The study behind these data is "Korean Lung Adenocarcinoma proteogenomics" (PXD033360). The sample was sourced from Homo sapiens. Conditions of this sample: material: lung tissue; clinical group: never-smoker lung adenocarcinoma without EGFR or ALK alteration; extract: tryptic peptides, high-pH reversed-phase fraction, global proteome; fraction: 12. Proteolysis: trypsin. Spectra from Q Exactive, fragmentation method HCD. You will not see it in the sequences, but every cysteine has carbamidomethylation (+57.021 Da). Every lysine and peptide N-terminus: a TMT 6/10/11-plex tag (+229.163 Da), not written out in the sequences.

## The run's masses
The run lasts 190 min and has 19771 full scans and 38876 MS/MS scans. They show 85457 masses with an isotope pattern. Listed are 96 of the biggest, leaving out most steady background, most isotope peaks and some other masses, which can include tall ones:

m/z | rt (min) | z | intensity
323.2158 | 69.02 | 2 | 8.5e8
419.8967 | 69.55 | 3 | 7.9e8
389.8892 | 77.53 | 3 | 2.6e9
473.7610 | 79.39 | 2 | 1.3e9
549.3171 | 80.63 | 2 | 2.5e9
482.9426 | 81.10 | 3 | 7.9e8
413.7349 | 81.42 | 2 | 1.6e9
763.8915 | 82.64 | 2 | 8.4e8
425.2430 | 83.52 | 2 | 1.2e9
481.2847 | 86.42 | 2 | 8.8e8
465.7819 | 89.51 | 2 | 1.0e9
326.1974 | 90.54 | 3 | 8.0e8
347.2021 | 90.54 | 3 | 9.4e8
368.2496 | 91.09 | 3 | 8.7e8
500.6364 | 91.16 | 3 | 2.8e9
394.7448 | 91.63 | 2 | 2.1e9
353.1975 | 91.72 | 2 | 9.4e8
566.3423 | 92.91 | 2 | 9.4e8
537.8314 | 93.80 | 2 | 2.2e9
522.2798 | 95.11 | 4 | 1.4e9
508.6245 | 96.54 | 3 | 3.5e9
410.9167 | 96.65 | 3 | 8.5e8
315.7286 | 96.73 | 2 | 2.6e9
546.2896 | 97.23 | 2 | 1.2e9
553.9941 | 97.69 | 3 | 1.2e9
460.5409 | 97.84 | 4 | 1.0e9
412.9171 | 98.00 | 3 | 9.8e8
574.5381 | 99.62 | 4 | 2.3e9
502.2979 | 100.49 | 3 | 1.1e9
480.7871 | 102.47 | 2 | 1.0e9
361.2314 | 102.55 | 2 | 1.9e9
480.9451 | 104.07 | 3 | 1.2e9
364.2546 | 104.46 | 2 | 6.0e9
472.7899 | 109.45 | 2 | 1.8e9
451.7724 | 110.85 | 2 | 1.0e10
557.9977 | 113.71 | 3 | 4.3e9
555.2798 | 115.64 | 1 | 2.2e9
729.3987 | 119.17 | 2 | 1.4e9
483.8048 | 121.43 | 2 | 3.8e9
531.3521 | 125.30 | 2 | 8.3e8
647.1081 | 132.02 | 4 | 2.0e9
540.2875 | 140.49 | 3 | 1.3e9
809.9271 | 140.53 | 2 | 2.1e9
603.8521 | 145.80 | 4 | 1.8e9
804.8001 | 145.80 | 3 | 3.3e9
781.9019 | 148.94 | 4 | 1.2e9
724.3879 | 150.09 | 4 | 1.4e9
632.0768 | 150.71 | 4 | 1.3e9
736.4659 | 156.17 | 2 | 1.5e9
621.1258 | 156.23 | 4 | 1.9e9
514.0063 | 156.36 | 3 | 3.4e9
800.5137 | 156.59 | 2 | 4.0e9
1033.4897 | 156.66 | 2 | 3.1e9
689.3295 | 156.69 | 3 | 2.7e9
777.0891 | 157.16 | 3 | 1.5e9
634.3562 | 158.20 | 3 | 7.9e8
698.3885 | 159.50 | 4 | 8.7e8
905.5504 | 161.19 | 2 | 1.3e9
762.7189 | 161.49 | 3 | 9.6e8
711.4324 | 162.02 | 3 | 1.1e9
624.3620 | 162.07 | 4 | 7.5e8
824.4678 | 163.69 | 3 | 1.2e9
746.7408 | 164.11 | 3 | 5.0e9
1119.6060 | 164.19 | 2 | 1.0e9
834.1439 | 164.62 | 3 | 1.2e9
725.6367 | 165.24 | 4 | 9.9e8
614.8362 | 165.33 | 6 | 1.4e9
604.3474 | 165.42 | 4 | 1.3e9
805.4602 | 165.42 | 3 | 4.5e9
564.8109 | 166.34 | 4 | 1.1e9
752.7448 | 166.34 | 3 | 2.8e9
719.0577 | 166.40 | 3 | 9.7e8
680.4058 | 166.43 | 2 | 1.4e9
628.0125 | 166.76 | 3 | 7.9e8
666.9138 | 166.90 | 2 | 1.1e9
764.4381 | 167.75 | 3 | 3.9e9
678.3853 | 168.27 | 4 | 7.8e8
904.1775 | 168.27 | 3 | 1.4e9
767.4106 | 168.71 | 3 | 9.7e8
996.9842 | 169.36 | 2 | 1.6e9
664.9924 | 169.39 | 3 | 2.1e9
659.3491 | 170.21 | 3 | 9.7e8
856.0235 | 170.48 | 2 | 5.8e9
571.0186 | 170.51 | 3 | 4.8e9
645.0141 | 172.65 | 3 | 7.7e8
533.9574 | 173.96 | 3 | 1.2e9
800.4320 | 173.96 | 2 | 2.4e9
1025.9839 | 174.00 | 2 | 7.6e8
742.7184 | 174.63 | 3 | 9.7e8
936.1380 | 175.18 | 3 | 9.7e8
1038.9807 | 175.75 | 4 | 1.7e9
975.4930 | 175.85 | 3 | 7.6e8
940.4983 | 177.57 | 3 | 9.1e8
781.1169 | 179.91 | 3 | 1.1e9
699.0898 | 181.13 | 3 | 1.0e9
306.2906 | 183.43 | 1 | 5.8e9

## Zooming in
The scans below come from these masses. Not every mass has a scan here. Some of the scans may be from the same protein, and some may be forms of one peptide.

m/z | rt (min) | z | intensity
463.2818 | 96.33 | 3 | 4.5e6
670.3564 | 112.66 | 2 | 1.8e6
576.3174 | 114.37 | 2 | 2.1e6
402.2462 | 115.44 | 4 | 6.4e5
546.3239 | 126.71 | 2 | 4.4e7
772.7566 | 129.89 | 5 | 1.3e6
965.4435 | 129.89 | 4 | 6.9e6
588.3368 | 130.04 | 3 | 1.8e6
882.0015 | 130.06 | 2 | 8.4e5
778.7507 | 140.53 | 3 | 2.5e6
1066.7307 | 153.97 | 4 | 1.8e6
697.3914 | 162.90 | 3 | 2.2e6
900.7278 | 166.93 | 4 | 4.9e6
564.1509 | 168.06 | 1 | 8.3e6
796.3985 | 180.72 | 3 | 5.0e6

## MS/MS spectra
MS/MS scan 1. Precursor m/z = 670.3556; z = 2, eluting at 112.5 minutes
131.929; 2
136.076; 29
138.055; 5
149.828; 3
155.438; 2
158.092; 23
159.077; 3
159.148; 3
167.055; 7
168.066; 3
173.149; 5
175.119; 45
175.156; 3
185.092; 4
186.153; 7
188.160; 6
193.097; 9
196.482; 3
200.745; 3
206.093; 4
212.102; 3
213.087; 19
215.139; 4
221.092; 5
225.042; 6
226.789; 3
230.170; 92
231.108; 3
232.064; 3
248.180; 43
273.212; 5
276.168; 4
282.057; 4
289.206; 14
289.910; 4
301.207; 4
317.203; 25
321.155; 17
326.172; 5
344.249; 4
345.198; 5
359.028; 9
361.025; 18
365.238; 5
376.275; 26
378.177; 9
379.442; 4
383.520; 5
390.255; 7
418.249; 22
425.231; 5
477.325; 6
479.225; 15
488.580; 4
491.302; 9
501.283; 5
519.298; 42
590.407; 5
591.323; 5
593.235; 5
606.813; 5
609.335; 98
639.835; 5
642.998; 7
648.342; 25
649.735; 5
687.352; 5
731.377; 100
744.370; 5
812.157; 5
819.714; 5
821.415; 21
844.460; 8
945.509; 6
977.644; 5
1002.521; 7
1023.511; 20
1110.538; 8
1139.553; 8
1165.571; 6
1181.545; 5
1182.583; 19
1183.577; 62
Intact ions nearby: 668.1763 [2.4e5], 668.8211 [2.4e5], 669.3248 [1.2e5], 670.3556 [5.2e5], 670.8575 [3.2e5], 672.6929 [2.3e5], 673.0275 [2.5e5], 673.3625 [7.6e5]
Best match: STTPDITGYR - 0.99
From: Fibronectin (FN1, P02751)
Fragment annotation:
731.377	b5
609.335	y5
230.170	intact tag
175.119	y1
519.298	b3
136.076	imm Y
317.203	b1
158.092	y1-NH3
418.249	b2
821.415	y7
1023.511	y9
213.087	int. PD
321.155	y2-NH3
479.225	y4-NH3
289.206	a1
193.097	int. GY-CO
378.177	y3-NH3
491.302	a3
844.460	b6
1002.521	b8
390.255	a2
945.509	b7
221.092	int. GY
326.172	int. PDI
501.283	b3-H2O
591.323	y5-H2O
215.139	int. IT
185.092	int. PD-CO
159.077	int. TG

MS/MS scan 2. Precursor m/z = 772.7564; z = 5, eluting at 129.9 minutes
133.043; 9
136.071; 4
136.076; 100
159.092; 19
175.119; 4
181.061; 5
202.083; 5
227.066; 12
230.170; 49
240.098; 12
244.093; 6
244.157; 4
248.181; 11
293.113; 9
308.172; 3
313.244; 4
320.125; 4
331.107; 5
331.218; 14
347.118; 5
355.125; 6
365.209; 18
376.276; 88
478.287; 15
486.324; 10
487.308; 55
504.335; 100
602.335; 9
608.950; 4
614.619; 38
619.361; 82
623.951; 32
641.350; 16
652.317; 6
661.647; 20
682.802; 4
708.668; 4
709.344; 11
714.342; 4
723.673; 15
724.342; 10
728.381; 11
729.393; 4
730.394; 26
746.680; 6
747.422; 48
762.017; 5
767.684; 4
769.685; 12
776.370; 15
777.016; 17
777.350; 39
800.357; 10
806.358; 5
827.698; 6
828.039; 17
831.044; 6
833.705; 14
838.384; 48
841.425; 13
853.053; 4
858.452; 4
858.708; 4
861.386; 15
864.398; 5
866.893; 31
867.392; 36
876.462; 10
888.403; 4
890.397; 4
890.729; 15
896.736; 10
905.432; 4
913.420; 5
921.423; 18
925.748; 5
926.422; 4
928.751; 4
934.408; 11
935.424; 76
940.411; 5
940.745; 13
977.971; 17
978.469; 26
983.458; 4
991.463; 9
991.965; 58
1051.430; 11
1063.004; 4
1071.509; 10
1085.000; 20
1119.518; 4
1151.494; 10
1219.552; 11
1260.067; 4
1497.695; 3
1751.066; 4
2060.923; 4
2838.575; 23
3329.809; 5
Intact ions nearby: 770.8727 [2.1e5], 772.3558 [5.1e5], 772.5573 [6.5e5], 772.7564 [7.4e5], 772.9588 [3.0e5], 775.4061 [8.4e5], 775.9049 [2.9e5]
Best match: TFYSCTTEGRQDGHLWCSTTSNYEQDQK at M+2 - 0.90; else TFYSCTTEGRQDGHLWCSTTSN(deam)YEQDQK at M+1 - 0.05
From: Fibronectin (FN1, P02751)
Fragment annotation, assuming the first:
136.076	imm Y
504.335	y2
376.276	y1
619.361	y3
935.424	b14^2
991.965	b15^2
487.308	y2-NH3
230.170	intact tag
747.422	y4
838.384	b12^2
777.350	b17^3 M+1
867.392	b13^2 M+1
623.951	b14^3
866.893	b13^2
730.394	y4-NH3
1085.000	b16^2
661.647	b15^3
159.092	imm W
365.209	y4-H2O^2
777.016	b17^3
641.350	b3
723.673	b16^3
478.287	b2
331.218	b1
940.745	b22^3 M+1
1219.552	b8
728.381	b4
486.324	y2-H2O
876.462	y5
133.043	imm C(cam)
602.335	y3-NH3
293.113	int. YE
244.093	int. QD
940.411	b22^3
202.083	int. SN
347.118	int. WC
244.157	y2-NH3^2
858.452	y5-H2O
983.458	b15-NH3^2
926.422	b14-H2O^2
308.172	int. GHL

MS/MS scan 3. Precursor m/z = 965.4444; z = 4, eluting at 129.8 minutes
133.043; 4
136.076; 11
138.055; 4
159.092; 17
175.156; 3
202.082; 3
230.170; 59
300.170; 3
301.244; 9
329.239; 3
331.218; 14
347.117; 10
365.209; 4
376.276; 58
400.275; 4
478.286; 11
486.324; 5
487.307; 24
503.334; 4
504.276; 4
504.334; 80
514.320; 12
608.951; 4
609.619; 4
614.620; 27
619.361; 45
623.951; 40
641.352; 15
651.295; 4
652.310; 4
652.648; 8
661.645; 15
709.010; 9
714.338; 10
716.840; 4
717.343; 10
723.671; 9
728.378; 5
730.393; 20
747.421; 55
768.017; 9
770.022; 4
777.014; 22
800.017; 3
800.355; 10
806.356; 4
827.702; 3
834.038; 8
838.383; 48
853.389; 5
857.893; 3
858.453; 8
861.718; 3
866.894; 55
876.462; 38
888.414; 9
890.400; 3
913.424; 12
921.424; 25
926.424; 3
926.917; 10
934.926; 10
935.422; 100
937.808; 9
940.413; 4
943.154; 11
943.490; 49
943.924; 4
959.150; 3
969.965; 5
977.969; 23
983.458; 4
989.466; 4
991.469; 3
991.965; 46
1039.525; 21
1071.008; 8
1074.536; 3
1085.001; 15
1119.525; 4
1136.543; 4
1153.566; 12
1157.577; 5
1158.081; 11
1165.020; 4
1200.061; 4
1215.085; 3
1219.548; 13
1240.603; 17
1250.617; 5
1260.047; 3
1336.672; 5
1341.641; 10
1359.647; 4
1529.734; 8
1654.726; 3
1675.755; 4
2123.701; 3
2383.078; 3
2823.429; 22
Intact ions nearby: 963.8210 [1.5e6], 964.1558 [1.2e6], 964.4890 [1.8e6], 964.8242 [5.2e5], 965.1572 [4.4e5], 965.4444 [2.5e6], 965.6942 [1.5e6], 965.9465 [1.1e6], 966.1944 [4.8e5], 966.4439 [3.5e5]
Best match: TFYSCTTEGRQDGHLWCSTTSNYEQDQK at M+1 - 0.99
From: Fibronectin (FN1, P02751)
Fragment annotation:
935.422	b14^2
504.334	y2
230.170	intact tag
376.276	y1
747.421	y4
866.894	b13^2
838.383	b12^2
991.965	b15^2
619.361	y3
623.951	b14^3
876.462	y5
487.307	y2-NH3
777.014	b17^3
1039.525	y6
730.393	y4-NH3
159.092	imm W
1240.603	y8
1085.001	b16^2
641.352	b3
661.645	b15^3
331.218	b1
1219.548	b8
1153.566	y7
136.076	imm Y
478.286	b2
347.117	int. WC
926.917	b14-NH3^2
717.343	b10^2 M+1
1341.641	y9
888.414	b5
723.671	b16^3
858.453	y5-H2O
1529.734	y11
728.378	b4
486.324	y2-H2O
1675.755	b12
1165.020	b17^2
716.840	b10^2
365.209	y4-H2O^2
983.458	b15-NH3^2
940.413	b22^3
1136.543	y7-NH3
133.043	imm C(cam)
989.466	b6
300.170	int. LW
926.424	b14-H2O^2
202.082	int. SN
857.893	b13-H2O^2

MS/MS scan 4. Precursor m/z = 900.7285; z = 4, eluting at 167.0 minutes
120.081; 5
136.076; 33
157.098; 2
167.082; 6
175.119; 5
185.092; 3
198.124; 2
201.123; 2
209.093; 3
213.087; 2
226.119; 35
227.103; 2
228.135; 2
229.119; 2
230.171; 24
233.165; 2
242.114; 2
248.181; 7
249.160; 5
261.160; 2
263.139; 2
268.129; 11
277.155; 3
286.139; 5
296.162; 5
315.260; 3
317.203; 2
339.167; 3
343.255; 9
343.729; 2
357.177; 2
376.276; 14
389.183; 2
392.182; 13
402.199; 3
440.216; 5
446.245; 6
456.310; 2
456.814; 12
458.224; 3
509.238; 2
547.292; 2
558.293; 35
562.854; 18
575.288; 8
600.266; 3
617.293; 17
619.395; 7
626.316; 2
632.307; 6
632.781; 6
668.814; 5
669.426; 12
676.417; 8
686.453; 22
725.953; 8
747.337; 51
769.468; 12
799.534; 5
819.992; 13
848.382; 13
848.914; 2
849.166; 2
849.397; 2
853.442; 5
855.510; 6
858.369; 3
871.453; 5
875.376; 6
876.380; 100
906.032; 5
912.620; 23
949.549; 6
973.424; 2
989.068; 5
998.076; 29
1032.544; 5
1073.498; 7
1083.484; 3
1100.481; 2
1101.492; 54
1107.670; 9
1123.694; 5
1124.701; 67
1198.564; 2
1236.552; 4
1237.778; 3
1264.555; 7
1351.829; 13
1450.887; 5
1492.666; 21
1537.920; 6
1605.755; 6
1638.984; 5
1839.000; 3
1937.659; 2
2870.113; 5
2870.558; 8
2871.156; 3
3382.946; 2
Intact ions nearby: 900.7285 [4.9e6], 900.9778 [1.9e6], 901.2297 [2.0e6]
Best match: SEEGDEPQYLDLPSTATSVNIPDLLPGRK - 0.99
From: Fibronectin (FN1, P02751)
Fragment annotation:
876.380	b6
1124.701	y8
1101.492	b8
747.337	b5
226.119	int. PQ
136.076	imm Y
998.076	y17^2
230.171	intact tag
912.620	y6
686.453	y4
1492.666	b11
562.854	y8^2
617.293	int. PQYLD
376.276	y1
1351.829	y10
848.382	a6
819.992	y13^2
392.182	int. YLD
769.468	y12^2
456.814	y6^2
669.426	y4-NH3
268.129	int. PST-H2O
1107.670	y8-NH3
725.953	y11^2
575.288	b3
676.417	y10^2
1073.498	a8
1264.555	b9
619.395	y9^2
855.510	y14^2
446.245	b2
1537.920	y12
949.549	y16^2
167.082	int. PS-H2O
1605.755	b12
632.307	b4
440.216	int. NIPD
906.032	y15^2
1450.887	y11
989.068	y17-H2O^2
1638.984	y13
799.534	y5
286.139	int. PST
249.160	int. YL-CO
1236.552	a9
858.369	b6-H2O
1083.484	b8-H2O
277.155	int. YL
185.092	int. PS
1237.778	y9
402.199	int. TSVN
458.224	int. PSTAT
209.093	int. EP-H2O
198.124	int. PQ-CO
973.424	b7
357.177	int. PSTA
343.729	y4^2
157.098	int. PS-CO
227.103	int. EP
201.123	int. LD-CO
229.119	int. LD
317.203	b1
547.292	a3
213.087	int. PD
228.135	int. NI
389.183	int. PQY

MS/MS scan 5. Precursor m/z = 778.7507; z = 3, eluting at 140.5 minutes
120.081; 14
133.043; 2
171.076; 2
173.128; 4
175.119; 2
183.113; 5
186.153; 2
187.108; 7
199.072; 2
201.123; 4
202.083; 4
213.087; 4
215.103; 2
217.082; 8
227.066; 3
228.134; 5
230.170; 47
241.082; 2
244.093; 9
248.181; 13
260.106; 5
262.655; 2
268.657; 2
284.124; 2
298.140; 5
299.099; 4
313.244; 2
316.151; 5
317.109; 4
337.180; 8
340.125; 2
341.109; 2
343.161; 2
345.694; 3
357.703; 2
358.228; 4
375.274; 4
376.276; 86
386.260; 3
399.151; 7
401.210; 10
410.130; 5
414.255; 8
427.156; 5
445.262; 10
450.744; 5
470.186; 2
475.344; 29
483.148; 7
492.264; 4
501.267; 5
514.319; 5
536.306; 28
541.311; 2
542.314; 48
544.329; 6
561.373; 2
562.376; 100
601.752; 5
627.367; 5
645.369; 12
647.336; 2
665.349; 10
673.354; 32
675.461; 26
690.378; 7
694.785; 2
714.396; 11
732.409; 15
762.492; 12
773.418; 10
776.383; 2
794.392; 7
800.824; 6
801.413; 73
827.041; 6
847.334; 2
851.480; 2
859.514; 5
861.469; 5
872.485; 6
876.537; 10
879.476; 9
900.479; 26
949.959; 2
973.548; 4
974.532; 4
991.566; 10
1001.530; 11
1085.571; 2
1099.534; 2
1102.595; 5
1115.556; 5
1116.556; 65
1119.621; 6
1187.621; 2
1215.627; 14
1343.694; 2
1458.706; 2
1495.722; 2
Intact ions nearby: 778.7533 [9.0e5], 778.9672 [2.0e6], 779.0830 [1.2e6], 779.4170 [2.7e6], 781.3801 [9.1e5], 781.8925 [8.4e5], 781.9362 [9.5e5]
Best match: PSQMQVTDVQDNSISVK - 0.99
From: Fibronectin (FN1, P02751)
Fragment annotation:
562.376	y3
376.276	y1
801.413	b5
1116.556	b8
542.314	b3
230.170	intact tag
673.354	b4
475.344	y2
675.461	y4
900.479	b6
1215.627	b9
762.492	y5
1001.530	b7
773.418	a5
991.566	y7
876.537	y6
244.093	int. QD
217.082	int. TD
414.255	b2
187.108	int. SV
872.485	a6
1119.621	y8
183.113	int. VT-H2O
316.151	int. VTD
260.106	int. QM
514.319	a3
298.140	int. VTD-H2O
228.134	int. QV
859.514	y6-NH3
1102.595	y8-NH3
973.548	y7-H2O
201.123	int. VT
317.109	int. DNS
974.532	y7-NH3
173.128	int. VT-CO
202.083	int. NS
299.099	int. DNS-H2O
386.260	a2
1343.694	b10
343.161	int. DVQ
1458.706	b11
215.103	int. DV
1099.534	b8-NH3
199.072	int. TD-H2O

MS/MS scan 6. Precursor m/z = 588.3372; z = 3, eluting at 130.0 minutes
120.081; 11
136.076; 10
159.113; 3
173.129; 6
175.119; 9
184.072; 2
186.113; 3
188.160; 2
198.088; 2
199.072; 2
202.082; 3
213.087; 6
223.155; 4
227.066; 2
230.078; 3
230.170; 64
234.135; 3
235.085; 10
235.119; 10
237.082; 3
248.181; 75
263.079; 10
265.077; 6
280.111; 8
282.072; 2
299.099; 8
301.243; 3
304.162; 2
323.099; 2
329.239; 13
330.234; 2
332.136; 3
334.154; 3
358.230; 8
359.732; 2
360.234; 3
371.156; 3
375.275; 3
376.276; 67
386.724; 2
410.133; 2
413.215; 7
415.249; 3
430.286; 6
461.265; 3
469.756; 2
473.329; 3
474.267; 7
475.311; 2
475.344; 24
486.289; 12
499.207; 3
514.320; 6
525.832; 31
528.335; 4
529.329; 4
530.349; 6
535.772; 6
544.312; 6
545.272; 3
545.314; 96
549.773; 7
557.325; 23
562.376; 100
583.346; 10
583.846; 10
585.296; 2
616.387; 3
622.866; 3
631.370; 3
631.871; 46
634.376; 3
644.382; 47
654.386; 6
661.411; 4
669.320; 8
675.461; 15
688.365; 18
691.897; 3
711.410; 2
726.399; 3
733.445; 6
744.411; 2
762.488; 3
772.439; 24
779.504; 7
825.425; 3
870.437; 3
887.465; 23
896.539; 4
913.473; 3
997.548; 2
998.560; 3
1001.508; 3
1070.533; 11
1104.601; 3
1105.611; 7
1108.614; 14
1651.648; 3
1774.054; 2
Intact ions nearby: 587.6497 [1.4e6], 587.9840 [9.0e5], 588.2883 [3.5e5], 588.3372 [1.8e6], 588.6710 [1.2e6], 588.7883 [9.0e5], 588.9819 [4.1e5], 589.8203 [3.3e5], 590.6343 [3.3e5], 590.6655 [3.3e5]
Against scan 5, this peptide measures about 571.24 Da lighter. The peaks in common include that scan's y1, y2, y3, y4 and y5. Shifted by that mass: scan 5's b6 to 329.239 (b1 here), b7 to 430.286 (b2 here), b8 to 545.314 (b3 here), b9 to 644.382 (b4 here), b10 to 772.439 (b5 here).
Best match: VTDVQDNSISVK - 0.99
From: Fibronectin (FN1, P02751)
Fragment annotation:
562.376	y3
545.314	b3
376.276	y1
230.170	intact tag
644.382	b4
475.344	y2
772.439	b5
887.465	b6
675.461	y4
329.239	b1
1070.533	b8-H2O
430.286	b2
1001.508	b7
202.082	int. NS
616.387	a4
301.243	a1
870.437	b6-NH3
762.488	y5
230.078	int. DN
184.072	int. NS-H2O

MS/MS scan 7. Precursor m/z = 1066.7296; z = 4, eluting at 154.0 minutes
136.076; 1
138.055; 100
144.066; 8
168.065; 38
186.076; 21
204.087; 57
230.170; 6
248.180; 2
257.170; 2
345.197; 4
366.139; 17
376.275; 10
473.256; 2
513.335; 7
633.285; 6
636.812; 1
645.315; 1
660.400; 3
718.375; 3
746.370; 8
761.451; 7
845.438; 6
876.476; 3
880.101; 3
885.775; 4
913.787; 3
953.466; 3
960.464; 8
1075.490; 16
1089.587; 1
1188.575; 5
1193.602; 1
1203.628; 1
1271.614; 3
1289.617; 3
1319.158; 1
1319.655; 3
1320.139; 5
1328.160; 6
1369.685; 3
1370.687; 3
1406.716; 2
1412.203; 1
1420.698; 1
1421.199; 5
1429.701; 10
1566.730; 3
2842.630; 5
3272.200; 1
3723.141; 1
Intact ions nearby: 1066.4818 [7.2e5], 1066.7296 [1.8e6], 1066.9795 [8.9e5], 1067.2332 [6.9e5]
Best match: DQCIVDDITYNVNDTFHK, glycosylated (about 1607 Da of glycan, composition uncertain), taking the precursor as the M+2 isotope peak - 0.90
From: Fibronectin (FN1, P02751)
Fragment annotation:
138.055	oxonium HexNAc fragment
204.087	oxonium HexNAc
168.065	oxonium HexNAc-2H2O
186.076	oxonium HexNAc-H2O
366.139	oxonium HexHexNAc
1075.490	b7
1429.701	Y1^2
376.275	y1
960.464	b6
144.066	oxonium HexNAc fragment
746.370	b4
513.335	y2
761.451	y4
230.170	intact tag
1328.160	Y0^2
845.438	b5
633.285	b3
1188.575	b8
345.197	b1
885.775	Y0^3
718.375	a4
1289.617	b9
1566.730	b11
660.400	y3
953.466	Y1^3
1271.614	b9-H2O
876.476	y5
473.256	b2
257.170	y2^2
136.076	imm Y
1203.628	y8
1089.587	y7

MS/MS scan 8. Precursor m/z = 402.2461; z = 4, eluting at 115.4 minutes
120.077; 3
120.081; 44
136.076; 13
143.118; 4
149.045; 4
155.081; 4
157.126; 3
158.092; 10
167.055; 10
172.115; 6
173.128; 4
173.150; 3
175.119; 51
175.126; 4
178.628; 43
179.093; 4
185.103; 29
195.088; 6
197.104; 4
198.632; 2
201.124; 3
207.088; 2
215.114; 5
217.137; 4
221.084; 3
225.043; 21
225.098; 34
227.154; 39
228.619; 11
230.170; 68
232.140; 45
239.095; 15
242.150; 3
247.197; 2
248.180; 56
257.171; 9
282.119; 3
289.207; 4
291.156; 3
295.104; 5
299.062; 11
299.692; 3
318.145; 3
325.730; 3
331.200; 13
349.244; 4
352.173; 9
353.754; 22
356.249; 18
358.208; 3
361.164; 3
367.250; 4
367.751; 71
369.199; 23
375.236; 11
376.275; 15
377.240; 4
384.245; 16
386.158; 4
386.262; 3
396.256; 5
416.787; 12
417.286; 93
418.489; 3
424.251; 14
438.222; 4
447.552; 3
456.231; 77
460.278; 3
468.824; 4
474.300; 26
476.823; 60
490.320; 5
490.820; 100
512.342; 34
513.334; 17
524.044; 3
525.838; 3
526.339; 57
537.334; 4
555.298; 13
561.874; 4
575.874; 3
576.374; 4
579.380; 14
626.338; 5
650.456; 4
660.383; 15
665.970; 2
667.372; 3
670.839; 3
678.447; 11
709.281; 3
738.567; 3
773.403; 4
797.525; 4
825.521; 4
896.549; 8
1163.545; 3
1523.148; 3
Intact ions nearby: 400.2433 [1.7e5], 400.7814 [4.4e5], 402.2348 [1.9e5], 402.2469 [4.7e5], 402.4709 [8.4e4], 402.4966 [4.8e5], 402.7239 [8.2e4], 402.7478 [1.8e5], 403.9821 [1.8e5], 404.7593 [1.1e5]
Best match: FKVFAVSHGR - 0.99
From: Fibronectin (FN1, P02751)
Fragment annotation:
490.820	b4^2
417.286	b3^2
456.231	y4
367.751	b2^2
230.170	intact tag
526.339	b5^2
175.119	y1
232.140	y2
120.081	imm F
225.098	int. SH
185.103	y3^2
369.199	y3
555.298	y5
228.619	y4^2
158.092	y1-NH3
352.173	y3-NH3
195.088	int. HG
215.114	y2-NH3
626.338	y6
438.222	y4-H2O
349.244	a1
773.403	y7
197.104	int. SH-CO
377.240	b1
576.374	b6^2 M+1
282.119	int. SHG
575.874	b6^2
207.088	int. SH-H2O

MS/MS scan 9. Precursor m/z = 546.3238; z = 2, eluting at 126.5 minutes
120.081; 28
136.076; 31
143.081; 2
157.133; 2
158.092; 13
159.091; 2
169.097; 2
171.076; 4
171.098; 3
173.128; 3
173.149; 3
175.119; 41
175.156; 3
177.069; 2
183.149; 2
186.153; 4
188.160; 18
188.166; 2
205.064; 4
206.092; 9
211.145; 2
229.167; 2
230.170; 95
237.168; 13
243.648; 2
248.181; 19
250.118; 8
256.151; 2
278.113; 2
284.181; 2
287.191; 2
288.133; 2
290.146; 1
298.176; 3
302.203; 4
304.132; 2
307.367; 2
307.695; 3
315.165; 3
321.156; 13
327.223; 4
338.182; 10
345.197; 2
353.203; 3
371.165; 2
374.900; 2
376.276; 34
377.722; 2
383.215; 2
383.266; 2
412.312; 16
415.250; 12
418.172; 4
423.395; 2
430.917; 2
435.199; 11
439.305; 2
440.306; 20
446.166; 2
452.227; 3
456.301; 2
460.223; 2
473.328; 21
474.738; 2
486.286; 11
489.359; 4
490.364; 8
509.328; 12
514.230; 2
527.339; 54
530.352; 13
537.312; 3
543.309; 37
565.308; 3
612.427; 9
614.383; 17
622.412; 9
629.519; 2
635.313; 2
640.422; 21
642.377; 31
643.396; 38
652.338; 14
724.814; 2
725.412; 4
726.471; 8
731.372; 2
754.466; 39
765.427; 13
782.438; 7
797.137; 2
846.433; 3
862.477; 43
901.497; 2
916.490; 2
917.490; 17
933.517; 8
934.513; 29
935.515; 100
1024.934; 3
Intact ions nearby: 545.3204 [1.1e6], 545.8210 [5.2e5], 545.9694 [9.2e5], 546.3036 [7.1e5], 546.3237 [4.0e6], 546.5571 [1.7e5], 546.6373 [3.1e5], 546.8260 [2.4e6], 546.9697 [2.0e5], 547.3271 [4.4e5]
Best match: PISINYR - 0.99
From: Fibronectin (FN1, P02751)
Fragment annotation:
230.170	intact tag
527.339	b3
175.119	y1
754.466	b5
136.076	imm Y
640.422	b4
440.306	b2
412.312	a2
652.338	y5
321.156	y2-NH3
158.092	y1-NH3
765.427	y6
509.328	b3-H2O
435.199	y3-NH3
338.182	y2
612.427	a4
622.412	b4-H2O
726.471	a5
327.223	b1
565.308	y4
315.165	int. SIN
452.227	y3
383.215	y6^2
635.313	y5-NH3

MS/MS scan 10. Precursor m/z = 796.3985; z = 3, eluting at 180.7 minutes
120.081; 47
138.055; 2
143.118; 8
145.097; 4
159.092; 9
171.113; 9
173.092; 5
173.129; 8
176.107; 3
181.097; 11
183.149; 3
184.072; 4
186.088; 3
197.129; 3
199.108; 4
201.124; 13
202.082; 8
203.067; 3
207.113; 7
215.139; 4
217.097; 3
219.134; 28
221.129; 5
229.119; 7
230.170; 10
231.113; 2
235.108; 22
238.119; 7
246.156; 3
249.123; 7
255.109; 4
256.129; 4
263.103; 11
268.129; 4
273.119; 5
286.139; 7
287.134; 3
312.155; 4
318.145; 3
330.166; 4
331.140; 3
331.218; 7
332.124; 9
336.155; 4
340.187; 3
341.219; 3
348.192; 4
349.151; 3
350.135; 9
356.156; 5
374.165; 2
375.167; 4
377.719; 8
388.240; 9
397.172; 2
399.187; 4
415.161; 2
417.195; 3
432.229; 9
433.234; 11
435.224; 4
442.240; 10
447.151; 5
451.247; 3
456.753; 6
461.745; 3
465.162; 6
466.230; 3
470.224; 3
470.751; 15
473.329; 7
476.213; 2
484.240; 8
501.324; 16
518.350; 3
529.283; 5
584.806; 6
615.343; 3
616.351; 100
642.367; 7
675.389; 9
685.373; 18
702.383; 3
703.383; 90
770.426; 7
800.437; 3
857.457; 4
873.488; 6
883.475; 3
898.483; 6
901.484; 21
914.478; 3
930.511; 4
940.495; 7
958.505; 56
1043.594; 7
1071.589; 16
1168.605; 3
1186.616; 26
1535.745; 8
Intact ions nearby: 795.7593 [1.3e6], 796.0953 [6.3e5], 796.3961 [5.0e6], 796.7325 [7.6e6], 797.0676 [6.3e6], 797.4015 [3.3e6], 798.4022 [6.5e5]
Best match: TGLDSPTGIDFSDITANSFTV - 0.99
From: Fibronectin (FN1, P02751)
Fragment annotation:
616.351	b4
703.383	b5
958.505	b8
120.081	imm F
219.134	y2
1186.616	b10
235.108	int. FS
901.484	b7
685.373	b5-H2O
501.324	b3
1071.589	b9
201.124	y2-H2O
181.097	int. PT-H2O
263.103	int. DF
230.170	intact tag
388.240	b2
675.389	a5
350.135	int. DFS
332.124	int. DFS-H2O
171.113	int. GL
484.240	int. PTGID
143.118	int. GL-CO
1535.745	b13
202.082	int. NS
249.123	int. FT
473.329	a3
940.495	b8-H2O
331.218	b1
238.119	int. PTG-H2O
229.119	int. LD
207.113	int. FS-CO
286.139	int. GLD
1043.594	a9
873.488	a7
465.162	int. DFSD
173.092	int. TA
221.129	int. FT-CO
273.119	int. ANS
184.072	int. NS-H2O
255.109	int. ANS-H2O
312.155	int. DIT-H2O
348.192	y3-H2O
435.224	y4-H2O
930.511	a8
215.139	int. IT
330.166	int. DIT
336.155	int. SFT
145.097	int. TA-CO
199.108	int. PT
256.129	int. PTG
197.129	int. IT-H2O
349.151	int. NSF
287.134	int. TAN
186.088	int. AN
883.475	b7-H2O
1168.605	b10-H2O
331.140	int. NSF-H2O
318.145	int. SFT-H2O
800.437	b6
417.195	int. SDIT
203.067	int. DS
217.097	int. FS-H2O
231.113	int. FT-H2O
374.165	int. TANS

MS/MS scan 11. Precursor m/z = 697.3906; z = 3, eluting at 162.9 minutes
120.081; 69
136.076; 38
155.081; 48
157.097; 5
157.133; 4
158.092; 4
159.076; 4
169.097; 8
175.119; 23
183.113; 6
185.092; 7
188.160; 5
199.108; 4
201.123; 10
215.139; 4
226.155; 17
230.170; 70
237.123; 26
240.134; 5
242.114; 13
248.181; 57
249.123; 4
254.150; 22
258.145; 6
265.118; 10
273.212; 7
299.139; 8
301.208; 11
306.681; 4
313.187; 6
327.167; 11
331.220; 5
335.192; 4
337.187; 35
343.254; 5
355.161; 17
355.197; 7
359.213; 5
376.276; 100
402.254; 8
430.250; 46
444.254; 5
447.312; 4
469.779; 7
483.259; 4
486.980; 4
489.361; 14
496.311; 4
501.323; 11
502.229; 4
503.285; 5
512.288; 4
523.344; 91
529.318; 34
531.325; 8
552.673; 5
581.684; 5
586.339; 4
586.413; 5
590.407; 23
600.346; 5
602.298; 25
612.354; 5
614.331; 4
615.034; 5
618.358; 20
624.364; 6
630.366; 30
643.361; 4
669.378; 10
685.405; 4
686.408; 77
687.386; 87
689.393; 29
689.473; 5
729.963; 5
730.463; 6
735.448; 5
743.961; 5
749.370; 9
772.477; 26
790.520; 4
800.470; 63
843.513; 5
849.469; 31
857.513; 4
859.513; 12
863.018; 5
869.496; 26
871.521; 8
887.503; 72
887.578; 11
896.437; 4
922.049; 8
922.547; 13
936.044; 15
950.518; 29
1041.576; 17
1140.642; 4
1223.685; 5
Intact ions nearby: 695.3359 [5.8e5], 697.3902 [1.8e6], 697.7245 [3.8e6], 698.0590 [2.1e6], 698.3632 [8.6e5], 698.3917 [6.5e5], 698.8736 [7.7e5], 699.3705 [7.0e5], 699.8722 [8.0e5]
Best match: AEVTGLSPGVTYYFK - 0.99
From: Fibronectin (FN1, P02751)
Fragment annotation:
376.276	y1
523.344	y2
687.386	b5
686.408	y3
887.503	b7
230.170	intact tag
120.081	imm F
800.470	b6
155.081	int. PG
430.250	b2
136.076	imm Y
529.318	b3
849.469	y4
630.366	b4
950.518	y5
772.477	a6
869.496	b7-H2O
237.123	int. TY-CO
254.150	int. PGV
1041.576	b9
242.114	int. SPG
859.513	a7
501.323	a3
301.208	b1
265.118	int. TY
201.123	int. VT
669.378	b5-H2O
402.254	a2
273.212	a1
185.092	int. SP
355.197	int. GLSP
258.145	int. VTG
183.113	int. VT-H2O
1223.685	b11-H2O
157.097	int. GV
240.134	int. VTG-H2O
612.354	b4-H2O
159.076	int. TG
335.192	y3-NH3^2
1140.642	b10

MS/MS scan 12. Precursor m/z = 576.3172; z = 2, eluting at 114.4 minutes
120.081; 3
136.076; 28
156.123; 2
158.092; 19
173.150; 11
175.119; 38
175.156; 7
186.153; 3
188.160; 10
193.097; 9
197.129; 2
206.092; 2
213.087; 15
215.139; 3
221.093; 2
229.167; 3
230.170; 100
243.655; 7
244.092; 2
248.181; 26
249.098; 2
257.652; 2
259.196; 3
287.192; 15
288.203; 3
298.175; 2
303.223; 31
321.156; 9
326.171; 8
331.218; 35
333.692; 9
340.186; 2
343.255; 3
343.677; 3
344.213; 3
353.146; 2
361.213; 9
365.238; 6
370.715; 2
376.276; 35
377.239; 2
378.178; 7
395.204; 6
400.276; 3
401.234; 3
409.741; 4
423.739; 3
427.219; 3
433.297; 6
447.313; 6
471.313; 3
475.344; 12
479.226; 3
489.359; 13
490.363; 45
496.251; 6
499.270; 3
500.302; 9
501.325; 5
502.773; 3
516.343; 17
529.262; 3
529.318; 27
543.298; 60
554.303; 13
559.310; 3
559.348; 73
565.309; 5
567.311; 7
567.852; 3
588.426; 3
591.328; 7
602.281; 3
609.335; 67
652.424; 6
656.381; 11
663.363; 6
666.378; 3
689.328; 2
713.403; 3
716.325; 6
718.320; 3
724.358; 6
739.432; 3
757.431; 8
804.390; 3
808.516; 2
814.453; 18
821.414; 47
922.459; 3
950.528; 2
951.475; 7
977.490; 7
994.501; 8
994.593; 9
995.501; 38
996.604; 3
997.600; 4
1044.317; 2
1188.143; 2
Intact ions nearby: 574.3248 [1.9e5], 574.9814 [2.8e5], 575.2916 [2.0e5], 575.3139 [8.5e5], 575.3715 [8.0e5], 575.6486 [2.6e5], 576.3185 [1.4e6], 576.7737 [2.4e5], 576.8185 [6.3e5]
Compared with scan 1, the neutral mass is about 188.08 Da lighter. Shared peaks include scan 1's y1, y5 and y7. Moved by the same mass: scan 1's b3 to 331.218 (b1 here), b5 to 543.298 (b3 here), b6 to 656.381 (b4 here), b7 to 757.431 (b5 here), b8 to 814.453 (b6 here).
Best match: TPDITGYR - 0.99
From: Fibronectin (FN1, P02751)
Fragment annotation:
230.170	intact tag
609.335	y5
543.298	b3
821.414	y7
175.119	y1
331.218	b1
303.223	a1
136.076	imm Y
158.092	y1-NH3
814.453	b6
656.381	b4
321.156	y2-NH3
326.171	int. PDI
757.431	b5
567.311	precursor-H2O^2
378.178	y3-NH3
591.328	y5-H2O
724.358	y6
395.204	y3
496.251	y4
400.276	a2
479.226	y4-NH3
427.219	int. PDIT
804.390	y7-NH3

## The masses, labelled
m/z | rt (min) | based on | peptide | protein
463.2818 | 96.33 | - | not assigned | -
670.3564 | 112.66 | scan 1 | STTPDITGYR | FN1
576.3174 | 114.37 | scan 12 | TPDITGYR | FN1
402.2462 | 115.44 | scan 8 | FKVFAVSHGR | FN1
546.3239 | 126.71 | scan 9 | PISINYR | FN1
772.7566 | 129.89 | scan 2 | TFYSCTTEGRQDGHLWCSTTSNYEQDQK at M+2 | FN1
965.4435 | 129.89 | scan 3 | TFYSCTTEGRQDGHLWCSTTSNYEQDQK at M+1 | FN1
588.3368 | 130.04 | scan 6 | VTDVQDNSISVK | FN1
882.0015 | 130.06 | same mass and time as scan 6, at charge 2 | VTDVQDNSISVK | FN1
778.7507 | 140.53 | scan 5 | PSQMQVTDVQDNSISVK | FN1
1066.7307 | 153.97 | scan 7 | DQCIVDDITYNVNDTFHK carrying about 1607 Da of N-glycan of unsettled composition, taking the precursor as the M+2 isotope peak | FN1
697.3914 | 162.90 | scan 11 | AEVTGLSPGVTYYFK | FN1
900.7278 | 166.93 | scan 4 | SEEGDEPQYLDLPSTATSVNIPDLLPGRK | FN1
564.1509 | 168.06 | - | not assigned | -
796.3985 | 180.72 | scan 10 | TGLDSPTGIDFSDITANSFTV | FN1

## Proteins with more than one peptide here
- Scans 1, 2, 3, 4, 5, 6, 7, 8, 9, 10, 11 and 12: 11 peptides of Fibronectin (FN1, P02751). These scans cover residues 370-397, 516-533, 757-785, 962-984, 1198-1207, 1447-1467, 1624-1630 and 1636-1652 of its 2477 residues.